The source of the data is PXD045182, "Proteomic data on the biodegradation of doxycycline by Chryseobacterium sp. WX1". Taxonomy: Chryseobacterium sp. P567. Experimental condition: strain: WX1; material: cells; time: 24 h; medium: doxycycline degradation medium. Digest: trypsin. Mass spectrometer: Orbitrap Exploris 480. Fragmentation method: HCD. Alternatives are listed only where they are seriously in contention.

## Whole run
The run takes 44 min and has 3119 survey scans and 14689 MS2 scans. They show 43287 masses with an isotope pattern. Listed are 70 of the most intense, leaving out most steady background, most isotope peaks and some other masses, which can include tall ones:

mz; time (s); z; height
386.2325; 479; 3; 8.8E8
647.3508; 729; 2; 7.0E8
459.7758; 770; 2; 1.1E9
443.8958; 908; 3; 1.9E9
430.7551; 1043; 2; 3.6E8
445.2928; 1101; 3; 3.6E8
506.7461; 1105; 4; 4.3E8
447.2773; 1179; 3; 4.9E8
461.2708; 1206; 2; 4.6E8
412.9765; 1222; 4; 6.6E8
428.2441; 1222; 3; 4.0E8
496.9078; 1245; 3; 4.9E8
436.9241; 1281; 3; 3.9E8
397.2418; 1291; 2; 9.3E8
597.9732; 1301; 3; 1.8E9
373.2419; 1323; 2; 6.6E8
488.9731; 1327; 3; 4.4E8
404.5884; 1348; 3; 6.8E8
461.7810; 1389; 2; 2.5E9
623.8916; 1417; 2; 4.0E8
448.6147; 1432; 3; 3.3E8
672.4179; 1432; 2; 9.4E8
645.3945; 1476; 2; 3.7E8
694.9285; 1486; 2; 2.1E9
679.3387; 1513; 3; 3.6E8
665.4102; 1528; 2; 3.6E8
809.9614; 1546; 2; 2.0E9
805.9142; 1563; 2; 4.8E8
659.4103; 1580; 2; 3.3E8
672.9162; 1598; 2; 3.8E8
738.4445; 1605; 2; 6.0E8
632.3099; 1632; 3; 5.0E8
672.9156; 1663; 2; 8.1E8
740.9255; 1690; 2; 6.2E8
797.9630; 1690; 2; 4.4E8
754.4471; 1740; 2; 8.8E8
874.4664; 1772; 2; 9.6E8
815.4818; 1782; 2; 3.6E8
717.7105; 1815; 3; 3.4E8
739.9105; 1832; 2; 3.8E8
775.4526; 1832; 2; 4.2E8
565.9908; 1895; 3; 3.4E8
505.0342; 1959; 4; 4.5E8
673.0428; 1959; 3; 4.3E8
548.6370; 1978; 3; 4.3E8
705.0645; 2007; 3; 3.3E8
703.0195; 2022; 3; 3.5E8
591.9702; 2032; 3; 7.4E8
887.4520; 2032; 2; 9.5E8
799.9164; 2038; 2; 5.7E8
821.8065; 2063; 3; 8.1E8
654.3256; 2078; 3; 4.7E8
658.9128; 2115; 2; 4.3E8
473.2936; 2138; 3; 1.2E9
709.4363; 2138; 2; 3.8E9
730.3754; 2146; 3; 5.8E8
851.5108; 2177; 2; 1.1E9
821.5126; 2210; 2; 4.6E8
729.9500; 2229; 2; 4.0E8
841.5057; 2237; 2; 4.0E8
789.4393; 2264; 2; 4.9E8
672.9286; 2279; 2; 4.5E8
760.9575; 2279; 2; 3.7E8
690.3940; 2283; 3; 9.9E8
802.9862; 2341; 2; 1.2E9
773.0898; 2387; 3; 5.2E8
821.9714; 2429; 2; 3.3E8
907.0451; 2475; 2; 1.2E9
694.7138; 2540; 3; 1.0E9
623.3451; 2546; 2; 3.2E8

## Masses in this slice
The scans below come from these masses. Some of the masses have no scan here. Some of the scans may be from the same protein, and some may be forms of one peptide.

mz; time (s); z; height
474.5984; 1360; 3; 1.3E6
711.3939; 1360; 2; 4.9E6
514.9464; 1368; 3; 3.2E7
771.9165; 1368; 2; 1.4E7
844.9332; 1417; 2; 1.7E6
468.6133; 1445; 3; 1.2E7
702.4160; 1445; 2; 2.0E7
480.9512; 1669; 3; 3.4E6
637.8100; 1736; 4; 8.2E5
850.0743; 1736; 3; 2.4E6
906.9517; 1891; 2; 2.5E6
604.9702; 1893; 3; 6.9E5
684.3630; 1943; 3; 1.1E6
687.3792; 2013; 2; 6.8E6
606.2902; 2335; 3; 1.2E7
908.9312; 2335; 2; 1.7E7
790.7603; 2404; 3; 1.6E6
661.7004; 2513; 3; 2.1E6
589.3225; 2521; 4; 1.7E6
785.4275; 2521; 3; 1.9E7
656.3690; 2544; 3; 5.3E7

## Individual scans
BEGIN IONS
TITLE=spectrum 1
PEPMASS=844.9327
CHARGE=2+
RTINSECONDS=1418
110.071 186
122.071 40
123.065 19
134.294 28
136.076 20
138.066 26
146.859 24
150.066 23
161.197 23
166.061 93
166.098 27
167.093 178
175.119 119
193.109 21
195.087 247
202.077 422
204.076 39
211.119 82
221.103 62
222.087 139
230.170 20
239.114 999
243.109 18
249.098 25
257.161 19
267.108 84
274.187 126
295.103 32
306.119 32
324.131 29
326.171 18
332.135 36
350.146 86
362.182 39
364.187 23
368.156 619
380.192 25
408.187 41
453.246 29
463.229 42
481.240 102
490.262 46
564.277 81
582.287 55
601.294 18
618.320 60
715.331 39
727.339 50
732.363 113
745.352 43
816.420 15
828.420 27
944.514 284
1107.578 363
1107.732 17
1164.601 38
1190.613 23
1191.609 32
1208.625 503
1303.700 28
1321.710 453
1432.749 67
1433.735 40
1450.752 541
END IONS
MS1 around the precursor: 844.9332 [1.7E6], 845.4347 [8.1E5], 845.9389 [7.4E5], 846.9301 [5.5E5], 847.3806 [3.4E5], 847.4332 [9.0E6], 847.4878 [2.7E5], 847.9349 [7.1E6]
Labelled peaks:
y1 175.119
y2 274.187
y4 490.262
y5 618.320
y6 732.363
y8 944.514
y9 1107.578
y10 1208.625
y11 1321.710
y12 1450.752
b2 239.114
b3 368.156
b4 481.240
b5 582.287
b6 745.352
y2-NH3 257.161
y5-NH3 601.294
y6-NH3 715.331
y7-NH3 828.420
y10-H2O 1190.613
y10-NH3 1191.609
y11-H2O 1303.700
y12-H2O 1432.749
y12-NH3 1433.735
b2-H2O 221.103
b3-H2O 350.146
b4-H2O 463.229
b5-H2O 564.277
b6-H2O 727.339
a2 211.119
a4 453.246
int NQ 243.109
int HE-H2O 249.098
int HE 267.108
int HEL-H2O 362.182
int TYV 364.187
int HEL 380.192
imm(H) 110.071
imm(Y) 136.076
Best match: THELTYVLNQSEVR
Match probability: 0.99
Other possibilities: none found

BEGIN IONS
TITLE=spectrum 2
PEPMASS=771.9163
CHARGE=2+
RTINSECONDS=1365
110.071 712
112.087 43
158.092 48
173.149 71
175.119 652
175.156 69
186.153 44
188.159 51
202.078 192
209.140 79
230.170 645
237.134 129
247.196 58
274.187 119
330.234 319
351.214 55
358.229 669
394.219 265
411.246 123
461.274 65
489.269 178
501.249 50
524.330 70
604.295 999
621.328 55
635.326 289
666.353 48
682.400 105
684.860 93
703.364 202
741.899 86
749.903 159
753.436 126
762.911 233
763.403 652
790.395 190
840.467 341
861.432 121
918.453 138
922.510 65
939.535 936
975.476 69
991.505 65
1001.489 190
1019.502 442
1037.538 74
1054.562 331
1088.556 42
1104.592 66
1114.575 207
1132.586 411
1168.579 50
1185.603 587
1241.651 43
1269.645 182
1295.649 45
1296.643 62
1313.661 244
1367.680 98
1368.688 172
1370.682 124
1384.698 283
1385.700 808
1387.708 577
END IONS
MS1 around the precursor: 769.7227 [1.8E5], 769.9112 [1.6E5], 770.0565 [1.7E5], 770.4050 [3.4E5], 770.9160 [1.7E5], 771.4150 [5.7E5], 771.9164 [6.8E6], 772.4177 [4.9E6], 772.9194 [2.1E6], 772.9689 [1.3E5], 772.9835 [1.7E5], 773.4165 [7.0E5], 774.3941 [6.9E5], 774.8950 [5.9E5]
Labelled peaks:
y1 175.119
y2 274.187
y3 411.246
y4 524.330
y6 682.400
y7 753.436
y8 840.467
y9 939.535
y10 1054.562
y11 1185.603
b1 358.229
b2 489.269
b3 604.295
b4 703.364
b5 790.395
b6 861.432
b7 918.453
b8 1019.502
b9 1132.586
b10 1269.645
b10 2+ 635.326
b11 2+ 684.860
y1-NH3 158.092
y3-NH3 394.219
y9-NH3 922.510
y10-NH3 1037.538
y11-NH3 1168.579
b8-H2O 1001.489
b9-H2O 1114.575
a1 330.234
a2 461.274
a8 991.505
a9 1104.592
a10 1241.651
parent-H2O 2+ 762.911
parent-NH3 2+ 763.403
int HV-CO 209.140
int HV 237.134
imm(H) 110.071
imm(R-NH3) 112.087
tag ion 230.170
Best match: (+229.16)-QMDVSAGTIHVR
Match probability: 0.99
Other possibilities: none found

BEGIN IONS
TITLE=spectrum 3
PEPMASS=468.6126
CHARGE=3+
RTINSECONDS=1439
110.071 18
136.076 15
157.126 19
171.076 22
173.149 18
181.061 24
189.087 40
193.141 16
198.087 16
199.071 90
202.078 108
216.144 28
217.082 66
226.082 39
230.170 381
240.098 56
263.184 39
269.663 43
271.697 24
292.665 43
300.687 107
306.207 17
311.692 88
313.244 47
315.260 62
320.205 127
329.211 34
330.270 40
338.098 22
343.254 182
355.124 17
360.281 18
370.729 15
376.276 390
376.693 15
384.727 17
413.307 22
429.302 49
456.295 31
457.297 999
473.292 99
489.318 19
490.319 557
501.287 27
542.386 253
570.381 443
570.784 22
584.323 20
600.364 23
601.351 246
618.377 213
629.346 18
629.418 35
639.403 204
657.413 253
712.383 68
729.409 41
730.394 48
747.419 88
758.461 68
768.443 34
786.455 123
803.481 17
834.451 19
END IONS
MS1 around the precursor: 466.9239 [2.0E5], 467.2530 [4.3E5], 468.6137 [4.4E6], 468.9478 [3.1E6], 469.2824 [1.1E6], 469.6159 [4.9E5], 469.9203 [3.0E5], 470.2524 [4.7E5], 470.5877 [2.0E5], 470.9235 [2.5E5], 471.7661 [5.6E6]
Labelled peaks:
y1 376.276
y2 490.319
y3 618.377
y4 747.419
y5 834.451
b1 343.254
b2 457.297
b3 570.381
b4 657.413
b5 786.455
y2-NH3 473.292
y3-H2O 600.364
y3-NH3 601.351
y4-H2O 729.409
y4-NH3 730.394
b4-H2O 639.403
b5-H2O 768.443
a1 315.260
a2 429.302
a3 542.386
a4 629.418
a5 758.461
int SE-CO 189.087
int SE-H2O 199.071
int SE 217.082
tag ion 230.170
Best match: (+229.16)-INISEQNK(+229.16)
Match probability: 0.99
Other possibilities: none found

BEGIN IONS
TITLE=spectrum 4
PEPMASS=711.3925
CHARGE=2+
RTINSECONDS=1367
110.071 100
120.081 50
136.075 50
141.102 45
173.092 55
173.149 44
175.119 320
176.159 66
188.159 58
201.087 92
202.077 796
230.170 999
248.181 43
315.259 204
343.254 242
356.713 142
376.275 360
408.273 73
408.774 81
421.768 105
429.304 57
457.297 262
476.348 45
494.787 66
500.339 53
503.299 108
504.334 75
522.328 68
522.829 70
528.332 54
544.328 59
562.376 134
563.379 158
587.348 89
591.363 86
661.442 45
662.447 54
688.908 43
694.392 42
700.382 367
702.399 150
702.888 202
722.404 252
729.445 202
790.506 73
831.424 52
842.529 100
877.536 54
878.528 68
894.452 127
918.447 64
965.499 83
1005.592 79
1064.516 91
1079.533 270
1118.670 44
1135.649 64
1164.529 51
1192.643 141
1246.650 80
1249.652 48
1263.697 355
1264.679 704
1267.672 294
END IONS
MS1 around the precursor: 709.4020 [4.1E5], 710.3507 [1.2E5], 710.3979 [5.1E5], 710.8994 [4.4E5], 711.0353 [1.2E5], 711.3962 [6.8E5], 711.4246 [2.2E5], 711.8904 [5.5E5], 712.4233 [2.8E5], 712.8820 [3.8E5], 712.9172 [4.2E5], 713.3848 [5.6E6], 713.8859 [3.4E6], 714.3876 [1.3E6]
Labelled peaks:
y1 376.275
y2 504.334
y3 591.363
y4 722.404
y6 894.452
y7 965.499
y8 1079.533
b1 343.254
b2 457.297
b3 528.332
b5 700.382
b6 831.424
b7 918.447
a1 315.259
a2 429.304
a3 500.339
parent-H2O 2+ 702.399
parent-NH3 2+ 702.888
tag ion 230.170
Best match: (+229.16)-INAGDMSQK(+229.16)
Match probability: 0.99
Other possibilities: none found

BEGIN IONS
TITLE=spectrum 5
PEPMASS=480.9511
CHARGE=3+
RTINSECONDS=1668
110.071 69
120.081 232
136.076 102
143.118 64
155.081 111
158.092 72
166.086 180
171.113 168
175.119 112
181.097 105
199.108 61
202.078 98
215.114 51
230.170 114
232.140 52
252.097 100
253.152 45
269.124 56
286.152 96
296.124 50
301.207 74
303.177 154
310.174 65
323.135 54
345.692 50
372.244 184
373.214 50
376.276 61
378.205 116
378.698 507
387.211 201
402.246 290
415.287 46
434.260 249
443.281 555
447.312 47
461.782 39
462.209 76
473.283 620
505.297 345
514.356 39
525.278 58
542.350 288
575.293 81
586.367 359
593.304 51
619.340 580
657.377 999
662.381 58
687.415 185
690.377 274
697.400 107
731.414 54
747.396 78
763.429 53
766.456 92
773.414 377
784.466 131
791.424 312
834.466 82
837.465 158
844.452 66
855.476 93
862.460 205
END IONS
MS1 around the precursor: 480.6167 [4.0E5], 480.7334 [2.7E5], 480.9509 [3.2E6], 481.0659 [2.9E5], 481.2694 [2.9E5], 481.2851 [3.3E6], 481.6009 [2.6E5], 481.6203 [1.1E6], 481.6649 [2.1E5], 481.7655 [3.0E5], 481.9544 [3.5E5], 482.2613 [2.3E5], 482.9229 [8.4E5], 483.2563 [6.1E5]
Labelled peaks:
y1 175.119
y2 232.140
y3 303.177
y4 402.246
y5 473.283
y6 586.367
y7 687.415
y8 784.466
b1 301.207
b2 372.244
b3 443.281
b4 542.350
b5 657.377
b7 855.476
y1-NH3 158.092
y2-NH3 215.114
y3-NH3 286.152
y8-H2O 766.456
b7-H2O 837.465
a3 415.287
a4 514.356
int AV-CO 143.118
int AV 171.113
int PT-H2O 181.097
int PT 199.108
tag ion 230.170
Best match: (+229.16)-AAAVDPTLAVAGR
Match probability: 0.99
Other possibilities: none found

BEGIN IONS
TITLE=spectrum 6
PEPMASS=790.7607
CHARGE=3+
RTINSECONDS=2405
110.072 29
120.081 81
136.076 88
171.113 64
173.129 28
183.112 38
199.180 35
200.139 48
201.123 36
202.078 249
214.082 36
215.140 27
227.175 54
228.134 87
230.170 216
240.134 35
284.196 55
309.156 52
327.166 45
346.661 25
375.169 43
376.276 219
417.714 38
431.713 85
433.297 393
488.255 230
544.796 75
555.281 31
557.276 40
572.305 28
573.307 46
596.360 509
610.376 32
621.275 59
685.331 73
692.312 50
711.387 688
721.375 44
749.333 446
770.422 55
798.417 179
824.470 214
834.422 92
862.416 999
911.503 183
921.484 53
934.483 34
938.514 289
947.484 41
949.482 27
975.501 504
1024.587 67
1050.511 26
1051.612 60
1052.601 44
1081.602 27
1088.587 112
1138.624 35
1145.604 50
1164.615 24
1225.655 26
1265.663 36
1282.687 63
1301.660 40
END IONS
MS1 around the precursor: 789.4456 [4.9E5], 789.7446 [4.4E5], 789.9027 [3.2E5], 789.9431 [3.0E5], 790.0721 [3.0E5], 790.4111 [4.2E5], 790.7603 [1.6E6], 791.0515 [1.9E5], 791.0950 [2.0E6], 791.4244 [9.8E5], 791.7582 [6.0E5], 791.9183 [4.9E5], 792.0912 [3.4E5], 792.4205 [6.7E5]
Labelled peaks:
y1 376.276
y2 433.297
y3 596.360
y4 711.387
y5 824.470
y6 938.514
y8 1138.624
y9 1225.655
y10 1282.687
b3 621.275
b4 692.312
b5 749.333
b6 862.416
b7 975.501
b8 1088.587
b9 1145.604
y6-NH3 921.484
y10-NH3 1265.663
b3-CH4SO 557.276
b5-CH4SO 685.331
b6-CH4SO 798.417
b7-CH4SO 911.503
b8-CH4SO 1024.587
b9-CH4SO 1081.602
b11-H2O 1301.660
a6 834.422
int GI 171.113
int SL-CO 173.129
int SL-H2O 183.112
int II-CO 199.180
int LN-CO 200.139
int SL 201.123
int II 227.175
int LN 228.134
int GII 284.196
imm(Y) 136.076
tag ion 230.170
Best match: (+229.16)-M(+15.99)EDAGIILGSSLNIDYGK(+229.16)
Match probability: 0.99
Other possibilities: none found

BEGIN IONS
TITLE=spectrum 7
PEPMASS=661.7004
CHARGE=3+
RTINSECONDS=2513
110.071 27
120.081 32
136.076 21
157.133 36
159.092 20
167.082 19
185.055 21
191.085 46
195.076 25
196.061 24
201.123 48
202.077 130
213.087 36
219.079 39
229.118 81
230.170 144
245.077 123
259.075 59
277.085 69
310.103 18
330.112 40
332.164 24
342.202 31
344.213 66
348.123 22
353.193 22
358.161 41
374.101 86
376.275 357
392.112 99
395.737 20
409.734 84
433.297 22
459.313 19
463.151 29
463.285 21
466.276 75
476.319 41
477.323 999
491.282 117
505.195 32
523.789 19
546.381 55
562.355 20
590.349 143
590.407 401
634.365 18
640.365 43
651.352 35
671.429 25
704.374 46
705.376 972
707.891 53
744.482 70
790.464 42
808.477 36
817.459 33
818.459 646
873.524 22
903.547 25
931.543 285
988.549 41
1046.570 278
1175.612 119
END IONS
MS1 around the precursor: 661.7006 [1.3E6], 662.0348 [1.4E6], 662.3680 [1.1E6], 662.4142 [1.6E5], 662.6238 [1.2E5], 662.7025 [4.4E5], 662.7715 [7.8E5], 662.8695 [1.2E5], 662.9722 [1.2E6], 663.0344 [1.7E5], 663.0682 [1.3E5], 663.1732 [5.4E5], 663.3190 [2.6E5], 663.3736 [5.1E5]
Labelled peaks:
y1 376.275
y2 477.323
y3 590.407
y5 808.477
b1 344.213
b2 491.282
b3 590.349
b4 705.376
b5 818.459
b6 931.543
b7 1046.570
b8 1175.612
y2-H2O 459.313
y5-CH4SO 744.482
y5-H2O 790.464
y5-H2O 2+ 395.737
y6-CH4SO 873.524
y7-CH4SO 988.549
a2 463.285
a3 562.355
a6 903.547
parent-CH4SO 3+ 640.365
int M(+15.99)A-CO 191.085
int DI-CO 201.123
int M(+15.99)A 219.079
int DI 229.118
int DE 245.077
int EM(+15.99)-H2O 259.075
int EM(+15.99) 277.085
int EM(+15.99)A-H2O 330.112
int M(+15.99)AI 332.164
int DIL 342.202
int EM(+15.99)A 348.123
int LDE 358.161
int DEM(+15.99)-H2O 374.101
int DEM(+15.99) 392.112
int DEM(+15.99)A 463.151
int LDEM(+15.99) 505.195
imm(F) 120.081
tag ion 230.170
Best match: (+229.16)-NFVDILDEM(+15.99)AITK(+229.16)
Match probability: 0.99
Other possibilities: none found

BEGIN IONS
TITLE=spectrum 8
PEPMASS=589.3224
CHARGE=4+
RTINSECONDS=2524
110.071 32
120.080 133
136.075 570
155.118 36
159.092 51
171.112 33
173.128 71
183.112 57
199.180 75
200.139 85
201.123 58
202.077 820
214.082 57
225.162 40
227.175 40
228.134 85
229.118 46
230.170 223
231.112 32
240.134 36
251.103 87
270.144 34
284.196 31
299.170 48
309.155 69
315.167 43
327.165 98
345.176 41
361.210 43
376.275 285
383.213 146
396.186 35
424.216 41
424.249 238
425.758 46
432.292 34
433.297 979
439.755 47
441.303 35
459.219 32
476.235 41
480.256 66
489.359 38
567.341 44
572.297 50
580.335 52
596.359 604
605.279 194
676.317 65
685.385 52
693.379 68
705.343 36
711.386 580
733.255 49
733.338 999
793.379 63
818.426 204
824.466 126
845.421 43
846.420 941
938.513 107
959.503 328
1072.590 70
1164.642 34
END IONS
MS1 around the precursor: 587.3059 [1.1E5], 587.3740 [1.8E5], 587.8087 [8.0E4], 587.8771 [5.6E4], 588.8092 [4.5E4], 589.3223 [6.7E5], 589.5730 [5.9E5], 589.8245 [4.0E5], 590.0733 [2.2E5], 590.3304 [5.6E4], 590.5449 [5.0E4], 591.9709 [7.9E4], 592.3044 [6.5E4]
Compared with scan 6, the neutral mass is about 16.00 Da lighter. Recurring here: that scan's y1, y2, y3, y4, y5 and y6. Shifted by that mass: scan 6's b3 to 605.279, b4 to 676.317, b5 to 733.338, b6 to 846.420, b7 to 959.503.
Labelled peaks:
y1 376.275
y2 433.297
y3 596.359
y4 711.386
y5 824.466
y6 938.513
b1 361.210
b3 605.279
b4 676.317
b5 733.338
b6 846.420
b7 959.503
b8 1072.590
y4-H2O 693.379
a5 705.343
a6 818.426
int GI 171.112
int SL-CO 173.128
int SL-H2O 183.112
int II-CO 199.180
int LN-CO 200.139
int SL 201.123
int II 227.175
int LN 228.134
int ID 229.118
int GII 284.196
int SLN 315.167
int LGSS 345.176
imm(Y) 136.075
tag ion 230.170
Best match: (+229.16)-MEDAGIILGSSLNIDYGK(+229.16)
Match probability: 0.99
Other possibilities: none found

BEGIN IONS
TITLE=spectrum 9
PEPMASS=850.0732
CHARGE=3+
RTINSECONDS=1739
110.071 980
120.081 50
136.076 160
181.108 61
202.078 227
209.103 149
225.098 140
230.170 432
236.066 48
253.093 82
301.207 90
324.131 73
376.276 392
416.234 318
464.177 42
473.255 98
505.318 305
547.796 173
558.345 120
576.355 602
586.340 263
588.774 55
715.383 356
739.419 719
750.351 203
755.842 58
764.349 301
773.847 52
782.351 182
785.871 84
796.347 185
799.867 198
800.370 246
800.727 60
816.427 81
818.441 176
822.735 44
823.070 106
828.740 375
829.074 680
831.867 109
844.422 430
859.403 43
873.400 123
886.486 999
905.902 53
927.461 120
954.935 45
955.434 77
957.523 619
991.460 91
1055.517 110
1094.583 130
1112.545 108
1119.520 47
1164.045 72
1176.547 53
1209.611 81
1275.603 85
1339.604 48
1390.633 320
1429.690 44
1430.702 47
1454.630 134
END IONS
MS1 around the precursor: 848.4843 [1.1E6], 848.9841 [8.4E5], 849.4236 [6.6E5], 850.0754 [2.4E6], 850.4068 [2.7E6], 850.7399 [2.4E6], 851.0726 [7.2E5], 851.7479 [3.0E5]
Labelled peaks:
y1 376.276
y2 505.318
y3 576.355
y4 739.419
y5 886.486
y6 957.523
y7 1094.583
y7 2+ 547.796
y8 1209.611
y10 1429.690
b1 301.207
b2 416.234
b3 473.255
b4 586.340
b5 715.383
b6 844.422
b7 991.460
b8 1119.520
b9 1176.547
b10 1339.604
b11 1454.630
b12 2+ 796.347
b13 2+ 831.867
y3-H2O 558.345
b7-CH4SO 927.461
b8-CH4SO 1055.517
b9-CH4SO 1112.545
b10-CH4SO 1275.603
b11-CH4SO 1390.633
a6 816.427
parent-CH4SO 3+ 828.740
int HA-CO 181.108
int HA 209.103
int DH-CO 225.098
int DH 253.093
int DHA 324.131
int QGYD 464.177
imm(H) 110.071
imm(F) 120.081
imm(Y) 136.076
tag ion 230.170
parent-CH4SO 3+ iso1 829.074
y10 iso1 1430.702
Best match: (+229.16)-ADGIEEM(+15.99)QGYDHAFYAEK(+229.16)
Match probability: 0.99
Other possibilities: none found

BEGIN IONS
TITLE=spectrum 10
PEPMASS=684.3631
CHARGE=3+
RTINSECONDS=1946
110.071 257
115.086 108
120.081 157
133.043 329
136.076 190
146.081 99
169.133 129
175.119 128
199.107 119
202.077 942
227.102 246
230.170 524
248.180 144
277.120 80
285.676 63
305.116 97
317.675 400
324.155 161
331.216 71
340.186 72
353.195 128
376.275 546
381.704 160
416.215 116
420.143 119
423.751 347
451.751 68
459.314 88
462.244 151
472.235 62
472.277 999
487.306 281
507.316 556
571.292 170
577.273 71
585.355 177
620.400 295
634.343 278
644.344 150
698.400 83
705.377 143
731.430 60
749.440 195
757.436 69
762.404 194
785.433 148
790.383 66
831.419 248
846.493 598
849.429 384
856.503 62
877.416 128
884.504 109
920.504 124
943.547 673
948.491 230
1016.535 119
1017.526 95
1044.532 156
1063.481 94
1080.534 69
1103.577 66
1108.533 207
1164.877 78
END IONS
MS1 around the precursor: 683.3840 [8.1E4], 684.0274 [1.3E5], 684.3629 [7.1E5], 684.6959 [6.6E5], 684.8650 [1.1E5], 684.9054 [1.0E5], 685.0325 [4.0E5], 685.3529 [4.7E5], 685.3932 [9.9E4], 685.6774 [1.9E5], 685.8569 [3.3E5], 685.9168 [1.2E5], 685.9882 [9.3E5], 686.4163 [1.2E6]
Labelled peaks:
y1 376.275
y2 507.316
y3 620.400
y4 749.440
y5 846.493
y5 2+ 423.751
y6 943.547
y6 2+ 472.277
y7 1103.577
b1 331.216
b3 487.306
b4 634.343
b5 705.377
b6 762.404
b7 849.429
b8 948.491
b9 1108.533
y4-H2O 731.430
b6-CH4SO 698.400
b7-CH4SO 785.433
b7-H2O 831.419
b8-CH4SO 884.504
b9-CH4SO 1044.532
a3 459.314
a8 920.504
a9 1080.534
int PE-CO 199.107
int PE 227.102
int PPE 324.155
int PEI 340.186
imm(C(cam)) 133.043
tag ion 230.170
Best match: (+229.16)-TGVM(+15.99)AGSVC(+57.02)PPEIMK(+229.16)
Match probability: 0.99
Other possibilities: none found

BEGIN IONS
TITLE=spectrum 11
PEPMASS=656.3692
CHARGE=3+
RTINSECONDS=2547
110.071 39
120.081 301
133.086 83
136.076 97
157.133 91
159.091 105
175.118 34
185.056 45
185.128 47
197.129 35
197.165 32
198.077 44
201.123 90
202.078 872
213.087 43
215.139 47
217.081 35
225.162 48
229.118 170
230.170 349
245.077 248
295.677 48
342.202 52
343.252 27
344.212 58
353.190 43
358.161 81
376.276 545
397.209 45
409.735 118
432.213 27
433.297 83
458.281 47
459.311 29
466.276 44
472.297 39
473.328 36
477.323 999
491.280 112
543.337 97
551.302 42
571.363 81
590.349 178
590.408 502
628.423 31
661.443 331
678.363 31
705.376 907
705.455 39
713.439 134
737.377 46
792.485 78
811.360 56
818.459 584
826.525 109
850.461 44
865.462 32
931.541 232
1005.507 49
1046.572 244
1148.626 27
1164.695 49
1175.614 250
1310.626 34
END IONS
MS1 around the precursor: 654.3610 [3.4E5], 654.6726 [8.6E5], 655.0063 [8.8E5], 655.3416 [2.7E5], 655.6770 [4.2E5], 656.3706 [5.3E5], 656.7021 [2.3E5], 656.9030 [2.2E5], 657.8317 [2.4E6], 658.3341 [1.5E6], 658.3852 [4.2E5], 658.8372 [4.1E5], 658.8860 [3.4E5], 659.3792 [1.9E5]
Against scan 7, this peptide measures about 15.99 Da lighter. Shared peaks include scan 7's b4, b5, b6, b7, b8, y1, y2 and y3. Shifted by that mass: that scan's y5 to 792.485.
Labelled peaks:
y1 376.276
y2 477.323
y3 590.408
y4 661.443
y5 792.485
b1 344.212
b2 491.280
b3 590.349
b4 705.376
b5 818.459
b6 931.541
b7 1046.572
b8 1175.614
y2-H2O 459.311
int AI-CO 157.133
int AI 185.128
int IT-H2O 197.129
int DI-CO 201.123
int IT 215.139
int DE-CO 217.081
int DI 229.118
int DE 245.077
int DIL 342.202
int LDE 358.161
imm(F) 120.081
tag ion 230.170
Best match: (+229.16)-NFVDILDEMAITK(+229.16)
Match probability: 0.99
Other possibilities: none found

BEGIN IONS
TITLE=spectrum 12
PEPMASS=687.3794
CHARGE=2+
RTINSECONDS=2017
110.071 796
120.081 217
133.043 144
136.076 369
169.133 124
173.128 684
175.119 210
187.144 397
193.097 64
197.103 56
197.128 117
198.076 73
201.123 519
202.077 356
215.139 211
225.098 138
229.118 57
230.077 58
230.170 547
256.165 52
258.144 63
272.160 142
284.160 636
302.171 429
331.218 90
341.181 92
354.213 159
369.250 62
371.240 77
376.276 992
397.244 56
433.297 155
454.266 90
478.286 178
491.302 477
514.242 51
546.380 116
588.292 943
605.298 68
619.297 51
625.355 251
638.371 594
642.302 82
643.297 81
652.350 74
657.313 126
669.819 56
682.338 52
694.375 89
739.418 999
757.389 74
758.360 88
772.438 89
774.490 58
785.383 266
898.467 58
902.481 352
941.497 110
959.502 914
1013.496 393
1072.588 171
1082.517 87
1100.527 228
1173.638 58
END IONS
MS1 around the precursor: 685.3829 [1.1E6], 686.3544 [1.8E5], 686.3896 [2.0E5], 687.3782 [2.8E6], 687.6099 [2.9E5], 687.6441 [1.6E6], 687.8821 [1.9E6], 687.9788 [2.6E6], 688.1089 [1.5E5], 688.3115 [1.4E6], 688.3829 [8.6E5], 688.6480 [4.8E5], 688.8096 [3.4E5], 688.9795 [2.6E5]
Labelled peaks:
y1 376.276
y2 491.302
y3 638.371
y4 739.418
y5 902.481
y6 959.502
y7 1072.588
y8 1173.638
b2 201.123
b3 302.171
y6-H2O 941.497
b3-H2O 284.160
b4-H2O 397.244
b5-H2O 454.266
a2 173.128
int LT-CO 187.144
int LT-H2O 197.128
int LT 215.139
int TLG 272.160
imm(F) 120.081
imm(Y) 136.076
tag ion 230.170
Best match: SLTLGYTFDK(+229.16)
Match probability: 0.99
Other possibilities: none found

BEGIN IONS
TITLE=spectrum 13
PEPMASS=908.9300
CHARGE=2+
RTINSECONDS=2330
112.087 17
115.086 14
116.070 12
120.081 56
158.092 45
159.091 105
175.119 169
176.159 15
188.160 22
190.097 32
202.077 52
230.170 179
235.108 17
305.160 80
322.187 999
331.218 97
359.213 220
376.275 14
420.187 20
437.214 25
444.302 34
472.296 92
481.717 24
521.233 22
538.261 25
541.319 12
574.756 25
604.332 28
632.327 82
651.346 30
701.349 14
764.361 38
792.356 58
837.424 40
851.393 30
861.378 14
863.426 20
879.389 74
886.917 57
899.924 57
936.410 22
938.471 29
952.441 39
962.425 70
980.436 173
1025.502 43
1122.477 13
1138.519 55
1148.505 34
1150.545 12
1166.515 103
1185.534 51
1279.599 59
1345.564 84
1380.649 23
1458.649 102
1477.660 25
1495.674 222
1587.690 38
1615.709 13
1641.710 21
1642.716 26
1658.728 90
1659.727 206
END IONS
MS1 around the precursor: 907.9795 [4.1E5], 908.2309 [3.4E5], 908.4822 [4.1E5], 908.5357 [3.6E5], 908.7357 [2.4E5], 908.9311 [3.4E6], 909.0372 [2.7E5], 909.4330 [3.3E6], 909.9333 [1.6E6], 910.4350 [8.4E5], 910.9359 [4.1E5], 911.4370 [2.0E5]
Labelled peaks:
y1 175.119
y2 322.187
y3 437.214
y4 538.261
y5 651.346
y6 837.424
y7 938.471
y8 1025.502
y9 1185.534
y10 1345.564
y11 1458.649
b1 359.213
b2 472.296
b3 632.327
b4 792.356
b5 879.389
b6 980.436
b7 1166.515
b8 1279.599
b9 1380.649
b10 1495.674
y1-NH3 158.092
y2-NH3 305.160
y3-NH3 420.187
y4-NH3 521.233
b5-H2O 861.378
b6-H2O 962.425
b7-H2O 1148.505
b10-H2O 1477.660
a1 331.218
a2 444.302
a3 604.332
a4 764.361
a5 851.393
a6 952.441
a7 1138.519
parent-H2O 2+ 899.924
imm(R-NH3) 112.087
imm(F) 120.081
imm(W) 159.091
tag ion 230.170
Best match: (+229.16)-ELC(+57.02)C(+57.02)STWLTDFR
Match probability: 0.99
Other possibilities: none found

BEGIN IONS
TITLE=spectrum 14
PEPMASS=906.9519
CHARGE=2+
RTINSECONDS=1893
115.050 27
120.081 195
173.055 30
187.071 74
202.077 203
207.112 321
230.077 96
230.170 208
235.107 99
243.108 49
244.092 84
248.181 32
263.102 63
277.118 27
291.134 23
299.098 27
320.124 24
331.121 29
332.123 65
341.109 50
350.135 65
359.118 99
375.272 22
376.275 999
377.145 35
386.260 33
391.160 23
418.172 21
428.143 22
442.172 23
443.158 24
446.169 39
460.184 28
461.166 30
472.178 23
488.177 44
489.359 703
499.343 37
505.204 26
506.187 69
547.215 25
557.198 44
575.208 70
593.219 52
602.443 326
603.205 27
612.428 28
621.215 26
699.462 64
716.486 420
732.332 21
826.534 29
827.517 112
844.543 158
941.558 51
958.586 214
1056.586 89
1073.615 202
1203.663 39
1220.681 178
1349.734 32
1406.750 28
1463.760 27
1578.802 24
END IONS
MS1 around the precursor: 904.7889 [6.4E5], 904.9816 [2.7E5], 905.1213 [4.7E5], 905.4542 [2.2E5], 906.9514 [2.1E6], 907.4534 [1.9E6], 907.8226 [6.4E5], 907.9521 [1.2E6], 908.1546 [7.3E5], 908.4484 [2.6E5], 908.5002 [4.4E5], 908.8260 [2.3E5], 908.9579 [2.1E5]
Labelled peaks:
y1 376.275
y2 489.359
y3 602.443
y4 716.486
y5 844.543
y6 958.586
y7 1073.615
y8 1220.681
y9 1349.734
y10 1406.750
y11 1463.760
y12 1578.802
b2 235.107
b3 350.135
b6 593.219
y4-NH3 699.462
y5-NH3 827.517
y6-NH3 941.558
y7-NH3 1056.586
y8-NH3 1203.663
b3-H2O 332.123
b5-H2O 446.169
b6-H2O 575.208
a2 207.112
int GG 115.050
int DG 173.055
int GE 187.071
int DN 230.077
int NQ 243.108
int GGE 244.092
int FD 263.102
int EF 277.118
int FDG 320.124
int DGGE 359.118
int FDN 377.145
int GGEF 391.160
int DNQN 472.178
int FDNQ 505.204
int EFDN 506.187
imm(F) 120.081
tag ion 230.170
Best match: SFDGGEFDNQNLIK(+229.16)
Match probability: 0.99
Other possibilities: none found

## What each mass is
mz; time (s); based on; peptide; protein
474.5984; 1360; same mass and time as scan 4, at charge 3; (+229.16)-INAGDMSQK(+229.16); SusC/RagA family TonB-linked outer membrane protein (A0A411DJ50)
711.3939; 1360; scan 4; (+229.16)-INAGDMSQK(+229.16); SusC/RagA family TonB-linked outer membrane protein (A0A411DJ50)
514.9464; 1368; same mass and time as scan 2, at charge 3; (+229.16)-QMDVSAGTIHVR; AsnC family transcriptional regulator (A0A1Z3W8L0)
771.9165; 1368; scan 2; (+229.16)-QMDVSAGTIHVR; AsnC family transcriptional regulator (A0A1Z3W8L0)
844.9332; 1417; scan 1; THELTYVLNQSEVR; AMP-binding protein (A0A411DJU1)
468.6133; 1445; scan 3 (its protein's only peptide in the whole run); (+229.16)-INISEQNK(+229.16); DUF1579 domain-containing protein (A0A411DIL7) (rests on one peptide)
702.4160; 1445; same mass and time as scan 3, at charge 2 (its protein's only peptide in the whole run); (+229.16)-INISEQNK(+229.16); DUF1579 domain-containing protein (A0A411DIL7) (rests on one peptide)
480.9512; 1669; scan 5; (+229.16)-AAAVDPTLAVAGR; SusC/RagA family TonB-linked outer membrane protein (A0A411DJ50)
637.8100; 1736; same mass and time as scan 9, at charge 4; (+229.16)-ADGIEEM(+15.99)QGYDHAFYAEK(+229.16); oligopeptidase A (A0A411DJW3)
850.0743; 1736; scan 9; (+229.16)-ADGIEEM(+15.99)QGYDHAFYAEK(+229.16); oligopeptidase A (A0A411DJW3)
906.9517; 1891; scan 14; SFDGGEFDNQNLIK(+229.16); oligopeptidase A (A0A411DJW3)
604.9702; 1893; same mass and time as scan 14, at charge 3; SFDGGEFDNQNLIK(+229.16); oligopeptidase A (A0A411DJW3)
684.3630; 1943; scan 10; (+229.16)-TGVM(+15.99)AGSVC(+57.02)PPEIMK(+229.16); AMP-binding protein (A0A411DJU1)
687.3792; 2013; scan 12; SLTLGYTFDK(+229.16); SusC/RagA family TonB-linked outer membrane protein (A0A411DJ50)
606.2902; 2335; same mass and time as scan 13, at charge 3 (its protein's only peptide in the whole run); (+229.16)-ELC(+57.02)C(+57.02)STWLTDFR; PSP1 C-terminal domain-containing protein (A0A411DRK4) (rests on one peptide)
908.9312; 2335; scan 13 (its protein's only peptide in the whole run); (+229.16)-ELC(+57.02)C(+57.02)STWLTDFR; PSP1 C-terminal domain-containing protein (A0A411DRK4) (rests on one peptide)
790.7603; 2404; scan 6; (+229.16)-M(+15.99)EDAGIILGSSLNIDYGK(+229.16); AsnC family transcriptional regulator (A0A1Z3W8L0)
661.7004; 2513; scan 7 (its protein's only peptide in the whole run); (+229.16)-NFVDILDEM(+15.99)AITK(+229.16); Biopolymer transporter ExbD (A0A411DI18) (rests on one peptide)
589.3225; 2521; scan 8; (+229.16)-MEDAGIILGSSLNIDYGK(+229.16); AsnC family transcriptional regulator (A0A1Z3W8L0)
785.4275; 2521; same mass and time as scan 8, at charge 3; (+229.16)-MEDAGIILGSSLNIDYGK(+229.16); AsnC family transcriptional regulator (A0A1Z3W8L0)
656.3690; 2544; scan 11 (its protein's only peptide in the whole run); (+229.16)-NFVDILDEMAITK(+229.16); Biopolymer transporter ExbD (A0A411DI18) (rests on one peptide)

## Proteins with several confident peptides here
- Scans 1 and 10: 2 peptides of AMP-binding protein (EU348_05250, A0A411DJU1, Chryseobacterium indologenes). These scans cover residues 105-118 and 300-314 of its 541 residues.
- Scans 2, 6 and 8: 2 peptides of AsnC family transcriptional regulator (EG352_19950, A0A1Z3W8L0, Chryseobacterium indologenes). These scans cover residues 30-41 and 45-62 of its 156 residues.
- Scans 4, 5 and 12: 3 peptides of SusC/RagA family TonB-linked outer membrane protein (EU348_04210, A0A411DJ50, Chryseobacterium indologenes). These scans cover residues 655-663, 798-810 and 854-863 of its 931 residues.
- Scans 9 and 14: 2 peptides of oligopeptidase A (EU348_05325, A0A411DJW3, Chryseobacterium indologenes). These scans cover residues 246-259 and 321-338 of its 672 residues.